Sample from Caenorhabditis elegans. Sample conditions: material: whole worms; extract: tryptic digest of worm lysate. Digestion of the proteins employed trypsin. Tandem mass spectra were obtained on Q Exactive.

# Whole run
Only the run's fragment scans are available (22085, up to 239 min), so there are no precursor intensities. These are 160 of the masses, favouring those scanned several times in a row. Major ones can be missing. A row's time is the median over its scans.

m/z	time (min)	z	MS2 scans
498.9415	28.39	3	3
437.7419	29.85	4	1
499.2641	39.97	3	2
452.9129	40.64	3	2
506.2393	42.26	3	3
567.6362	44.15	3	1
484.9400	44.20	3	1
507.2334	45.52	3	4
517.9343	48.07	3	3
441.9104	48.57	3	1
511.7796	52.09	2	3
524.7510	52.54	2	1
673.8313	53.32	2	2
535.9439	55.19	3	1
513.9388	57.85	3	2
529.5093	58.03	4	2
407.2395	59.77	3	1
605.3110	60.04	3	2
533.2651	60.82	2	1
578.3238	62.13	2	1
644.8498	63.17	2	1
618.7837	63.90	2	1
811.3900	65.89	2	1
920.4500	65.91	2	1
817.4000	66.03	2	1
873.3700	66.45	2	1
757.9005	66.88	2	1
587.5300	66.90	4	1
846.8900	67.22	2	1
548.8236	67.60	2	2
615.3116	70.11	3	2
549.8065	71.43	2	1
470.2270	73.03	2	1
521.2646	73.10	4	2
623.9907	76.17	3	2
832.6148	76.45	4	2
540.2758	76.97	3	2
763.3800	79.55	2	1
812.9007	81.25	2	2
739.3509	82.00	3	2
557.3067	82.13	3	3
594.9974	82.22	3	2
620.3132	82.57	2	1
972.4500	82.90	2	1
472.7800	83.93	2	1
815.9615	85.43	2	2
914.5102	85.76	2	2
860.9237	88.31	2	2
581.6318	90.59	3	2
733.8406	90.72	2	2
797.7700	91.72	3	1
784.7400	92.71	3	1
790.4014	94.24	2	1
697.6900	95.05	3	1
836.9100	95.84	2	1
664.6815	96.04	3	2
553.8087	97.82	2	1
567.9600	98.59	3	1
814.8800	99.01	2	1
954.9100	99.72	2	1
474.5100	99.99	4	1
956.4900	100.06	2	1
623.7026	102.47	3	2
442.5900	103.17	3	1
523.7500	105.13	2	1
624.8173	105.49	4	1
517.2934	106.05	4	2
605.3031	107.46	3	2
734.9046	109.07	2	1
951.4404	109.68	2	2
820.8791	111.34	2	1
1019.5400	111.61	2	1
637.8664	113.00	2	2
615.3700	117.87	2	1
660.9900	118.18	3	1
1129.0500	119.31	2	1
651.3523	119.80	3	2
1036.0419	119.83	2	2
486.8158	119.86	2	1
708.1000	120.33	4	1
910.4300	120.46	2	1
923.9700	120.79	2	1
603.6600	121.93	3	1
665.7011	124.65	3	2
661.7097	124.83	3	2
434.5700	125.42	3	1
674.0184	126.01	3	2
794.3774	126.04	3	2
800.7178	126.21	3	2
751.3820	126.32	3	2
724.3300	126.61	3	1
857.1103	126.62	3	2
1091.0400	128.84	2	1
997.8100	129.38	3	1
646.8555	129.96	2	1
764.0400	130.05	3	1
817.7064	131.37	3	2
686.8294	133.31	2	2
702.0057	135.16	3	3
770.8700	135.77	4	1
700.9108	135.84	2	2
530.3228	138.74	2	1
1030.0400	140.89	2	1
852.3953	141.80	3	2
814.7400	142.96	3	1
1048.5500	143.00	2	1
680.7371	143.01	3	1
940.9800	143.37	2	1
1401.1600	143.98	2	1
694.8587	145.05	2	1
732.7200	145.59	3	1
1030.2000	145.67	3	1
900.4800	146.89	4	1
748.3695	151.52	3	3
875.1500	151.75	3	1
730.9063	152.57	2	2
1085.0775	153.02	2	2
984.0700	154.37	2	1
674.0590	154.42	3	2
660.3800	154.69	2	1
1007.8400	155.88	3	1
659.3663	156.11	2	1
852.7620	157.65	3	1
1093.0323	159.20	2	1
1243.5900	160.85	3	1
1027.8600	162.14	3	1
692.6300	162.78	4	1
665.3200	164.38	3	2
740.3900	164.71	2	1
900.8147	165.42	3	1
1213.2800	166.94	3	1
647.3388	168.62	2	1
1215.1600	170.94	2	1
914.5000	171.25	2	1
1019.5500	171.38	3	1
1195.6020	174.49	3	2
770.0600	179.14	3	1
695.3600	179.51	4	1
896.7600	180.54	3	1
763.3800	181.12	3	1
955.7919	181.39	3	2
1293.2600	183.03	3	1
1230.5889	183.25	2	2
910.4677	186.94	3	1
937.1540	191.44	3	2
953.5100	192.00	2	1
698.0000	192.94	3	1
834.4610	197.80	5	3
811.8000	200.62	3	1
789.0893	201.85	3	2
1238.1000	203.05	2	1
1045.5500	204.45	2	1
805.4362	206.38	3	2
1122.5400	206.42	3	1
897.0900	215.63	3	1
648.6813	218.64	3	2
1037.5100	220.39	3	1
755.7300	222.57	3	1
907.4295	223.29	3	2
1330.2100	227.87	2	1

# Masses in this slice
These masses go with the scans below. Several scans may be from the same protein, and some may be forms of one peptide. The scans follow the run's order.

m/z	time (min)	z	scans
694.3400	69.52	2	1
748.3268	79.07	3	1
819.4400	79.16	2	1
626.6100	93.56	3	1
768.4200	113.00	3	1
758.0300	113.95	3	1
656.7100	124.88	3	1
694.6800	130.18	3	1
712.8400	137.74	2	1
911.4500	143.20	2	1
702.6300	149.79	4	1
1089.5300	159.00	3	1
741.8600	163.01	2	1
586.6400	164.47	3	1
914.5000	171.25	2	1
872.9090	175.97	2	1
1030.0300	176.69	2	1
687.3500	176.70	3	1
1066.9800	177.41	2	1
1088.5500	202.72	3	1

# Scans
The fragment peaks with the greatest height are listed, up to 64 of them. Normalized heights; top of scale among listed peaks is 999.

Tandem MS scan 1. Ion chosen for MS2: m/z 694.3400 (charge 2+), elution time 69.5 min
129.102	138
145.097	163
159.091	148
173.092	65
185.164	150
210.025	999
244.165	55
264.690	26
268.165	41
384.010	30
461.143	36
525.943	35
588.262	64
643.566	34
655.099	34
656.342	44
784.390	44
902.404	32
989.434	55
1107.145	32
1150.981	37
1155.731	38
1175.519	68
Peptide candidates:
1. IVWSDMSGHSIR - 90%
Source protein: Nidogen (nid-1, Q93791)
Fragment annotation: 159.09: imm W, 185.16: a2, 588.26: y10++, 656.34: y6, 902.40: y8, 989.43: y9, 1175.52: y10

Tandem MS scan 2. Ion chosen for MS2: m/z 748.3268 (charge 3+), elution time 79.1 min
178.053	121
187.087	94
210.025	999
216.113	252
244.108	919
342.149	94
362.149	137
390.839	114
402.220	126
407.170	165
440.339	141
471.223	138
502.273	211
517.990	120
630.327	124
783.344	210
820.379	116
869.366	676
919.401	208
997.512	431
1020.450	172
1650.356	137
Peptide candidates:
1. GWYVGDGVNHC[+57.0215]GPPEENMPK - 90%
Source protein: Nidogen (nid-1, Q93791)
Fragment annotation: 216.11: a2, 244.11: b2, 407.17: b3, 471.22: y8++, 783.34: y14++, 869.37: y16++

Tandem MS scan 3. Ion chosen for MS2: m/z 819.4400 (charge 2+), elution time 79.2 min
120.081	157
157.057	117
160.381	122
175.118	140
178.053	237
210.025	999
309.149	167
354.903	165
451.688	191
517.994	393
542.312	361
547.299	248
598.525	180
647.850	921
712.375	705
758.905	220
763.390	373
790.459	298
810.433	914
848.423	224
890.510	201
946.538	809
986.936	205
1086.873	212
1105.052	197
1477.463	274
Peptide candidates:
1. LTEGGPHGVINFAVAR - 90%
Source protein: Alcohol dehydrogenase 1 (adh-1, Q17334)
Fragment annotation: 120.08: imm F, 175.12: y1, 542.31: y10++, 647.85: y13++, 712.38: y14++, 790.46: y7, 810.43: precursor-H2O++, 848.42: b9, 946.54: y9

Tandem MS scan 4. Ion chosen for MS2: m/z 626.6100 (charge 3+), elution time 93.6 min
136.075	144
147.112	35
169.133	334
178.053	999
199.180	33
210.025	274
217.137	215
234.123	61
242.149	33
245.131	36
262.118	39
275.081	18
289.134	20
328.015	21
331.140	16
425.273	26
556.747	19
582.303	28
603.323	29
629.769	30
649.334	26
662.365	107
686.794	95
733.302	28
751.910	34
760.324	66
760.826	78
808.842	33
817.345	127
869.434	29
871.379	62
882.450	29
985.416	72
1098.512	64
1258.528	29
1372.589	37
Peptide candidates:
1. LMNFNC[+57.0215]LNC[+57.0215]EFC[+57.0215]KK - 99%
Source protein: Alcohol dehydrogenase 1 (adh-1, Q17334)
Fragment annotation: 147.11: y1, 217.14: a2, 245.13: b2, 582.30: y4, 629.77: y9++, 686.79: y10++, 760.32: y11++, 760.83: y11++ M+1, 817.35: y12++, 871.38: y6, 985.42: y7, 1098.51: y8, 1258.53: y9

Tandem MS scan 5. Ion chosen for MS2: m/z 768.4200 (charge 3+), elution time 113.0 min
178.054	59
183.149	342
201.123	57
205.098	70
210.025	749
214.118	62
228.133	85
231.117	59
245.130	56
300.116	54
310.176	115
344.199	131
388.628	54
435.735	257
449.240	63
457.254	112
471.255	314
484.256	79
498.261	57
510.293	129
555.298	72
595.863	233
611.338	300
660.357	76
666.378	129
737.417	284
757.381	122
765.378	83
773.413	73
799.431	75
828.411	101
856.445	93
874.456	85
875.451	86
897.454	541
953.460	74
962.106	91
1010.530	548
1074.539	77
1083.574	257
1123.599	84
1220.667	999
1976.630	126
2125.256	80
Peptide candidates:
1. INKDTNLAAAAPILC[+57.0215]AGVTVYK - 99%
Source protein: Alcohol dehydrogenase 1 (adh-1, Q17334)
Fragment annotation: 201.12: internal VT, 214.12: internal AAA, 228.13: b2, 310.18: y2, 435.74: b8++, 471.26: b4, 484.26: internal PILC[+57.0215], 498.26: b10-NH3++, 510.29: y4, 555.30: internal PILC[+57.0215]A, 666.38: y6, 737.42: y7, 799.43: b7, 897.45: y8, 1010.53: y9, 1083.57: b11, 1123.60: y10, 1220.67: y11

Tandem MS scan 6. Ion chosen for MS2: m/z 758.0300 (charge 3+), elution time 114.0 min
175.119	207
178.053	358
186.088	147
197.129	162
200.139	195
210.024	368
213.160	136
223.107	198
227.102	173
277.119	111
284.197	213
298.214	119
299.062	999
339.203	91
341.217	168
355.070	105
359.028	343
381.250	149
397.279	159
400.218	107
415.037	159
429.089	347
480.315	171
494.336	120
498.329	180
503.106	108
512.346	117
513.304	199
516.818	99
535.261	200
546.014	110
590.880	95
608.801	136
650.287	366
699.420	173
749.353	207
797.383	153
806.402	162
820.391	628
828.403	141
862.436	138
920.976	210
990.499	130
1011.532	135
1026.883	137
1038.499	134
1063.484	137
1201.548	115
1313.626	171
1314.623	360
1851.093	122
Peptide candidates:
1. SYFNKELSSPEGIAVDWSSR - 90%
Source protein: Nidogen (nid-1, Q93791)
Fragment annotation: 175.12: y1, 223.11: a2, 284.20: internal IAV, 341.22: internal GIAV, 535.26: y4, 608.80: y11++, 650.29: y5, 749.35: y6, 820.39: y7, 990.50: y9, 1038.50: b9-H2O

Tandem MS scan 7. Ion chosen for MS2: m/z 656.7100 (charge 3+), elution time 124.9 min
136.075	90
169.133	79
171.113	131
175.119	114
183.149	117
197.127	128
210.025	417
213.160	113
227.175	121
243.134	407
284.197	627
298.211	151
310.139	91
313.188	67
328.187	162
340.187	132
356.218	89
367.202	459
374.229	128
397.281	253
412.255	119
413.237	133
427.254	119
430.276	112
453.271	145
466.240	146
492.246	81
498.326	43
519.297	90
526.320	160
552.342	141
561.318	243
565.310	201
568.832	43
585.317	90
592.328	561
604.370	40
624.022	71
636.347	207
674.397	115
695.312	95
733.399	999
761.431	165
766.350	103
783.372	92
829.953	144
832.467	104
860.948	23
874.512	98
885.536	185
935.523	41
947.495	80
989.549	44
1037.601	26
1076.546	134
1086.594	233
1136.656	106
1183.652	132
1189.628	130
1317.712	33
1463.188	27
Peptide candidates:
1. VPLELVKLEDVPAVYQR - 99%
Source protein: Alcohol dehydrogenase 1 (adh-1, Q17334)
Fragment annotation: 136.08: imm Y, 169.13: a2, 175.12: y1, 197.13: b2, 340.19: internal PLE, 356.22: internal LEL, 367.20: y6++, 453.27: internal PLEL, 466.24: y3, 552.34: b5, 565.31: y4, 568.83: b10++, 636.35: y5, 733.40: y6, 829.95: y14++, 832.47: y7, 947.50: y8, 1076.55: y9, 1136.66: b10, 1189.63: y10, 1317.71: y11
Probable co-eluting peptide: AAAAANNGAAPPDLSLMALAR, 3+, precursor 656.01. Ions: 430.28: y4, 561.32: y5, 674.40: y6, 761.43: y7, 783.37: b10, 874.51: y8, 989.55: y9, 1086.59: y10, 1183.65: y11

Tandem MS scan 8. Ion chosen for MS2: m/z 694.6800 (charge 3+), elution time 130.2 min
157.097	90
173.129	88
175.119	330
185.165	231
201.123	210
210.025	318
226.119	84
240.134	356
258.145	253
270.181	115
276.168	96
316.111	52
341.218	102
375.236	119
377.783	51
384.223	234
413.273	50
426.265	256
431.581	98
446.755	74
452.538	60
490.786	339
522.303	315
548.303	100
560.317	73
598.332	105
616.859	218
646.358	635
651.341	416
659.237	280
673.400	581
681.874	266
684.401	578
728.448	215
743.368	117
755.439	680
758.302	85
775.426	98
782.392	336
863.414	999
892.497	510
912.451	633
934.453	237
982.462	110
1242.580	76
Peptide candidates:
1. GSIVGSRLDVDEAMEFVTR with an M+1 precursor - 90%
Source protein: Alcohol dehydrogenase 1 (adh-1, Q17334)
Fragment annotation: 175.12: y1, 240.13: b3-H2O, 258.15: b3, 270.18: internal IVG, 276.17: y2, 375.24: y3, 522.30: y4, 651.34: y5, 782.39: y6, 912.45: y16++, 982.46: y8

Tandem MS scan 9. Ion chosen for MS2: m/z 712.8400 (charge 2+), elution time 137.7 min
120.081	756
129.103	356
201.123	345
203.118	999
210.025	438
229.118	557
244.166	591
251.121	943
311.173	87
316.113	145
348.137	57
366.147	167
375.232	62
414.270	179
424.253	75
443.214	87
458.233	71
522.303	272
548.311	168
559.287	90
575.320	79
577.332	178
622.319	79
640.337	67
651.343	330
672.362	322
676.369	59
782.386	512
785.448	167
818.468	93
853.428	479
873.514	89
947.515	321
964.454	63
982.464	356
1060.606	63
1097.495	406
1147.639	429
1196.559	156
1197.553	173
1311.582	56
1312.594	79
Peptide candidates:
1. LDVDEAMEFVTR - 99%
Source protein: Alcohol dehydrogenase 1 (adh-1, Q17334)
Fragment annotation: 120.08: imm F, 201.12: a2, 229.12: b2, 316.11: internal DEA, 375.23: y3, 443.21: b4, 522.30: y4, 651.34: y5, 782.39: y6, 853.43: y7, 964.45: y8-H2O, 982.46: y8, 1097.50: y9, 1196.56: y10, 1197.55: y10 M+1, 1311.58: y11, 1312.59: y11 M+1

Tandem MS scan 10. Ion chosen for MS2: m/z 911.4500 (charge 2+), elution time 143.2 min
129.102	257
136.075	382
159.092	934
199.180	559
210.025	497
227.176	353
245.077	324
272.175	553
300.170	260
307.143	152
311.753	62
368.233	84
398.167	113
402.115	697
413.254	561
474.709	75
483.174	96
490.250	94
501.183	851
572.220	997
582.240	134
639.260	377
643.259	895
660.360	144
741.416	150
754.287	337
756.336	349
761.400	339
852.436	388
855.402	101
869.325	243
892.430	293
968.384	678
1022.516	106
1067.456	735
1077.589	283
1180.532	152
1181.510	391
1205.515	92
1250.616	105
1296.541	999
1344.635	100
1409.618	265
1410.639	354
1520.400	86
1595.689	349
Peptide candidates:
1. IIWIDC[+57.0215]EMTGLDVEK - 90%
Source protein: Probable oligoribonuclease (C08B6.8, Q17819)
Fragment annotation: 129.10: y1-H2O, 159.09: imm W, 199.18: a2, 227.18: b2, 413.25: b3, 490.25: y4, 660.36: y6, 761.40: y7, 892.43: y8, 1181.51: y10, 1296.54: y11, 1409.62: y12, 1595.69: y13

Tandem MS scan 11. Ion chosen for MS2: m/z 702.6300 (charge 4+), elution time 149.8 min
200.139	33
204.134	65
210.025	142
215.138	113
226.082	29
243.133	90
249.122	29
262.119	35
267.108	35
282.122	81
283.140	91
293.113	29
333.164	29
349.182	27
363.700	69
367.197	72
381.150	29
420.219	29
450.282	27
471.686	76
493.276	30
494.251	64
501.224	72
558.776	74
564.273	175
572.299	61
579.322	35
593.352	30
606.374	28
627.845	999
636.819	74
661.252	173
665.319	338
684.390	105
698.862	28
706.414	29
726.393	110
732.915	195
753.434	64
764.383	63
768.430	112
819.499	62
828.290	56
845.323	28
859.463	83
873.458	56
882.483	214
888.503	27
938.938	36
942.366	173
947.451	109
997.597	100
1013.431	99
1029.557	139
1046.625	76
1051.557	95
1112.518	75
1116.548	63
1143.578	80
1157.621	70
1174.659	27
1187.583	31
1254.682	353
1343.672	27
Peptide candidates:
1. GVPRPVFEFNEAPLPGQIHELLYGK - 99%
Source protein: RNA helicase (ddx-17, Q9XUW5)
Fragment annotation: 204.13: y2, 215.14: internal EL-CO, 243.13: internal EL, 262.12: internal FN, 267.11: internal HE, 283.14: internal PGQ, 367.20: y3, 450.28: internal VPRP, 493.28: internal IHEL, 572.30: b10++, 579.32: y10++, 606.37: b6, 627.85: y11++, 636.82: b11++, 684.39: y12++, 726.39: internal PRPVFE, 732.92: y13++, 753.43: b7, 768.43: y14++, 859.46: y7, 882.48: b8, 1029.56: b9, 1143.58: b10, 1157.62: y10, 1254.68: y11, 1343.67: b12

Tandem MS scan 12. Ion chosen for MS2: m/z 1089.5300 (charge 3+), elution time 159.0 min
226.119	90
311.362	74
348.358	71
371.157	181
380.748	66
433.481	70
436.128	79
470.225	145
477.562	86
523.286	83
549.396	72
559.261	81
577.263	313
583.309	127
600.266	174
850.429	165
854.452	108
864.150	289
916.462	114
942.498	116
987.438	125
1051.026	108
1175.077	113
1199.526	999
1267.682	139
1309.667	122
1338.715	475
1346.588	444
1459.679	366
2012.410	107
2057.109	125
Peptide candidates:
1. SHLFVSGTLPDIAPGSEVIFPDYEEEYVR - 90%
Source protein: Nidogen (nid-1, Q93791)
Fragment annotation: 226.12: internal APG, 371.16: internal PGSE, 470.23: internal PGSEV, 583.31: internal PGSEVI, 600.27: y9++, 942.50: b9, 987.44: y7, 1199.53: y9, 1267.68: b12, 1338.72: b13, 1346.59: y10, 1459.68: y11

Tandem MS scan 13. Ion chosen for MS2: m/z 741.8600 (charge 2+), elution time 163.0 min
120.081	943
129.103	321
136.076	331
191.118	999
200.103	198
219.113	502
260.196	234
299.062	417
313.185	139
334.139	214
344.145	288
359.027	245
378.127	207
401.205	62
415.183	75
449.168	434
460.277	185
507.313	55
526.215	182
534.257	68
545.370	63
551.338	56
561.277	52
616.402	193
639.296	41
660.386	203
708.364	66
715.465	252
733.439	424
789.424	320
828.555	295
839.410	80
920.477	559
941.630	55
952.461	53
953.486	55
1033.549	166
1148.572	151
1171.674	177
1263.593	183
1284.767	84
Peptide candidates:
1. AFDDIMESIAELK with an M+1 precursor - 99%
Source protein: Probable oligoribonuclease (C08B6.8, Q17819)
Fragment annotation: 120.08: imm F, 129.10: y1-H2O, 191.12: a2, 219.11: b2, 260.20: y2, 334.14: b3, 344.15: internal DDI, 378.13: internal FDD, 449.17: b4, 460.28: y4, 660.39: y6, 789.42: y7, 920.48: y8, 1033.55: y9, 1148.57: y10, 1263.59: y11

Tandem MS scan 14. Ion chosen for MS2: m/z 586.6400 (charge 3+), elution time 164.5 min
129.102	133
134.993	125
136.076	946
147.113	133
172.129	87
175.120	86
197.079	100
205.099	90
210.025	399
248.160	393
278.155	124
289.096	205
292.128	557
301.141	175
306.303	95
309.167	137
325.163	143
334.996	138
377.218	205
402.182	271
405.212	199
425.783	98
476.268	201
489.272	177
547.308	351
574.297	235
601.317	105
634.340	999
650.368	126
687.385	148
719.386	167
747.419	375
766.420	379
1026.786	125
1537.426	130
Peptide candidates:
1. GAYLITEDFLSAIDTK with an M+1 precursor - 99%
Source protein: Isocitrate dehydrogenase [NADP] (idh-2, O17643)
Fragment annotation: 129.10: y1-H2O, 136.08: imm Y, 147.11: y1, 248.16: y2, 292.13: b3, 377.22: a4, 405.21: b4, 476.27: y4, 547.31: y5, 634.34: y6, 747.42: y7

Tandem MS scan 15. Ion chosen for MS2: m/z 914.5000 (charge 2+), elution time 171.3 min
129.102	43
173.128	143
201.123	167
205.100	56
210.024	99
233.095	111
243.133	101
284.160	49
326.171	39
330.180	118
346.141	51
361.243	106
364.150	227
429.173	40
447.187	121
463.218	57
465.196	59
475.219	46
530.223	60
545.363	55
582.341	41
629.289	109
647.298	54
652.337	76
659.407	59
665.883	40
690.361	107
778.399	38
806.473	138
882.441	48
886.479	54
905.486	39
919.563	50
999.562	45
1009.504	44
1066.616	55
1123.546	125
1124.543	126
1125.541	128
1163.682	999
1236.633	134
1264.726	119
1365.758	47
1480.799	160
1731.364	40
Peptide candidates:
1. VTFDTTPFIFNAITIK - 99%
Source protein: Alcohol dehydrogenase 1 (adh-1, Q17334)
Fragment annotation: 129.10: y1-H2O, 173.13: a2, 201.12: b2, 330.18: b3-H2O, 346.14: internal TFD-H2O, 361.24: y3, 364.15: internal TFD, 463.22: b4, 465.20: internal TFDT, 545.36: y5, 582.34: y10++, 647.30: b6-H2O, 659.41: y6, 690.36: internal PFIFNA, 806.47: y7, 905.49: precursor-H2O++, 919.56: y8, 1066.62: y9, 1163.68: y10, 1264.73: y11, 1365.76: y12, 1480.80: y13

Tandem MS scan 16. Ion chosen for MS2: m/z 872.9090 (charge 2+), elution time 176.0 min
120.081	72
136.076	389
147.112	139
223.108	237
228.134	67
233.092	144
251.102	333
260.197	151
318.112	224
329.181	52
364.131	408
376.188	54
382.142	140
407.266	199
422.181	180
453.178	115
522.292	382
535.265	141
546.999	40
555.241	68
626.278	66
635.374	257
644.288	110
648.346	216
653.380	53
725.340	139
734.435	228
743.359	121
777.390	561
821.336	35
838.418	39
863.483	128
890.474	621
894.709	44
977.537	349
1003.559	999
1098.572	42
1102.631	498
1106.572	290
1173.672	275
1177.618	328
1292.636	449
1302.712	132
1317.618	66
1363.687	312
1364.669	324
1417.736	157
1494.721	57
Peptide candidates:
1. YSMADAENEVIDFLK - 99%
Source protein: Probable oligoribonuclease (C08B6.8, Q17819)
Fragment annotation: 120.08: imm F, 136.08: imm Y, 147.11: y1, 223.11: a2, 233.09: b2-H2O, 251.10: b2, 260.20: y2, 318.11: internal MAD, 364.13: b3-H2O, 376.19: internal IDF, 382.14: b3, 407.27: y3, 453.18: b4, 522.29: y4, 635.37: y5, 734.44: y6, 863.48: y7, 977.54: y8, 1106.57: y9, 1177.62: y10, 1292.64: y11, 1363.69: y12, 1494.72: y13

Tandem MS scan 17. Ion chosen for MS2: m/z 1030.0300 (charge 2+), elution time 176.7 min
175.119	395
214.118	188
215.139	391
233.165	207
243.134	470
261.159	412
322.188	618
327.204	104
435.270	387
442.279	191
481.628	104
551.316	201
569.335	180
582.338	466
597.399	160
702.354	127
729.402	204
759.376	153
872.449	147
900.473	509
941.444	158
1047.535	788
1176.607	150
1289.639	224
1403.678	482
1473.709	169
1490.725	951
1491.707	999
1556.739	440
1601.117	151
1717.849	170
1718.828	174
Peptide candidates:
1. ELVNLSNNQFGNFFIFR - 99%
Source protein: Nidogen (nid-1, Q93791)
Fragment annotation: 175.12: y1, 214.12: internal VN, 215.14: a2, 233.17: internal FI-CO, 243.13: b2, 261.16: internal FI, 322.19: y2, 327.20: internal LVN, 435.27: y3, 551.32: b5-H2O, 569.34: b5, 582.34: y4, 702.35: y11++, 729.40: y5, 900.47: y7, 1047.54: y8, 1289.64: y10, 1403.68: y11, 1473.71: y12-NH3, 1490.73: y12, 1717.85: y14

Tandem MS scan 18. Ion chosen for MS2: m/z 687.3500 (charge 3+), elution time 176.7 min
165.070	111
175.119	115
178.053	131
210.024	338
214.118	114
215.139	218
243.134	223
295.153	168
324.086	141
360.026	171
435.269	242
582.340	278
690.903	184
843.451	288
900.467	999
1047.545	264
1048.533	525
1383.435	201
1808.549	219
Peptide candidates:
1. ELVNLSNNQFGNFFIFR with an M+1 precursor - 50%
2. ELVN[+0.9840]LSNNQFGNFFIFR - 15%
3. ELVNLSN[+0.9840]NQFGNFFIFR - 15%
4. ELVNLSNN[+0.9840]QFGNFFIFR - 10%
5. none of these - 10%
The 1 Da shift has two readings: isotope or deamidation.
Source protein: Nidogen (nid-1, Q93791)
Fragment annotation (best match): 175.12: y1, 214.12: internal VN, 215.14: a2, 243.13: b2, 435.27: y3, 582.34: y4, 843.45: y6, 900.47: y7, 1047.55: y8

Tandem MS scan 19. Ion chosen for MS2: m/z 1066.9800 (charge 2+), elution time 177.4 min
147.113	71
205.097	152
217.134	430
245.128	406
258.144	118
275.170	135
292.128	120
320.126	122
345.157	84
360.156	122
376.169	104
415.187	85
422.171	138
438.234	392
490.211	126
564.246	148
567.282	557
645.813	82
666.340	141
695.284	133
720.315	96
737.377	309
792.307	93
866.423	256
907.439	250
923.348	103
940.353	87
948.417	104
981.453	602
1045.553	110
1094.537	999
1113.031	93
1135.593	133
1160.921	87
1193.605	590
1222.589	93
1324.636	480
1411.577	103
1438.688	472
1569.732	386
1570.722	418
Peptide candidates:
1. GFDPFMNMVIDEAVEYQK - 90%
Source protein: Probable small nuclear ribonucleoprotein G (snr-7, Q9N4G9)
Fragment annotation: 147.11: y1, 205.10: b2, 217.13: internal PF-CO, 245.13: internal PF, 258.14: y2-NH3, 275.17: y2, 292.13: a3, 320.13: b3, 345.16: internal NMV, 360.16: internal FDP, 376.17: internal PFM, 438.23: y3, 490.21: internal PFMN, 564.25: b5, 567.28: y4, 666.34: y5, 695.28: b6, 737.38: y6, 792.31: b7-NH3, 866.42: y7, 907.44: y15++, 923.35: b8-NH3, 981.45: y8, 1094.54: y9, 1193.61: y10, 1324.64: y11, 1438.69: y12, 1569.73: y13

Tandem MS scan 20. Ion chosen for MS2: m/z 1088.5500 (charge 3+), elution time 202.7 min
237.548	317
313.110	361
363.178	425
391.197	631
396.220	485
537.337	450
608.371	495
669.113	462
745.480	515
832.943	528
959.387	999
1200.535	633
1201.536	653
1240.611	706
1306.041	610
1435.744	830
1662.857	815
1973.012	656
Peptide candidates:
1. ESNVAPGQIIVLTGAGGGLGSLAIQYAC[+57.0215]AMGMR with an M+1 precursor - 45%
2. none of these - 55%
Source protein: Alcohol dehydrogenase 1 (adh-1, Q17334), if the peptide is right
Fragment annotation: 313.11: b3-H2O, 363.18: y3, 959.39: y8, 1200.54: y10, 1201.54: y10 M+1

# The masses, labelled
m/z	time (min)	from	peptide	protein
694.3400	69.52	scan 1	IVWSDMSGHSIR	nid-1
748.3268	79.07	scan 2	GWYVGDGVNHC[+57.0215]GPPEENMPK	nid-1
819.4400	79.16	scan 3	LTEGGPHGVINFAVAR	adh-1
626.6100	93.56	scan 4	LMNFNC[+57.0215]LNC[+57.0215]EFC[+57.0215]KK	adh-1
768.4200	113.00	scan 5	INKDTNLAAAAPILC[+57.0215]AGVTVYK	adh-1
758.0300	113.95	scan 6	SYFNKELSSPEGIAVDWSSR	nid-1
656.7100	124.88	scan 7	VPLELVKLEDVPAVYQR	adh-1
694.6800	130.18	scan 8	GSIVGSRLDVDEAMEFVTR with an M+1 precursor	adh-1
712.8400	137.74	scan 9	LDVDEAMEFVTR	adh-1
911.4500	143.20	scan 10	IIWIDC[+57.0215]EMTGLDVEK	C08B6.8
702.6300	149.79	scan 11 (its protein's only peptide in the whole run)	GVPRPVFEFNEAPLPGQIHELLYGK	ddx-17 (rests on one peptide)
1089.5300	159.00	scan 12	SHLFVSGTLPDIAPGSEVIFPDYEEEYVR	nid-1
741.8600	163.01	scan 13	AFDDIMESIAELK with an M+1 precursor	C08B6.8
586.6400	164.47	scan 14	GAYLITEDFLSAIDTK with an M+1 precursor	idh-2
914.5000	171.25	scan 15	VTFDTTPFIFNAITIK	adh-1
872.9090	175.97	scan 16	YSMADAENEVIDFLK	C08B6.8
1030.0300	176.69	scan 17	ELVNLSNNQFGNFFIFR	nid-1
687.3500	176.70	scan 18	ELVNLSNNQFGNFFIFR with an M+1 precursor (uncertain)	nid-1
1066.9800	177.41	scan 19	GFDPFMNMVIDEAVEYQK	snr-7
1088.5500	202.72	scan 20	ESNVAPGQIIVLTGAGGGLGSLAIQYAC[+57.0215]AMGMR with an M+1 precursor (only a guess)	adh-1, if the peptide is right

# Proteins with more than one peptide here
- Scans 1, 2, 6, 12, 17 and 18: 5 peptides of Nidogen (nid-1, Q93791). These scans cover residues 210-226, 513-541, 804-823, 1331-1342 and 1353-1372 of its 1584 residues.
- Scans 3, 4, 5, 7, 8, 9 and 15: 7 peptides of Alcohol dehydrogenase 1 (adh-1, Q17334). These scans cover residues 95-108, 142-163, 236-251, 278-312 and 317-333 of its 349 residues. Scan 20 may belong here too.
- Scans 10, 13 and 16: 3 peptides of Probable oligoribonuclease (C08B6.8, Q17819). These scans cover residues 15-29, 87-101 and 166-178 of its 193 residues.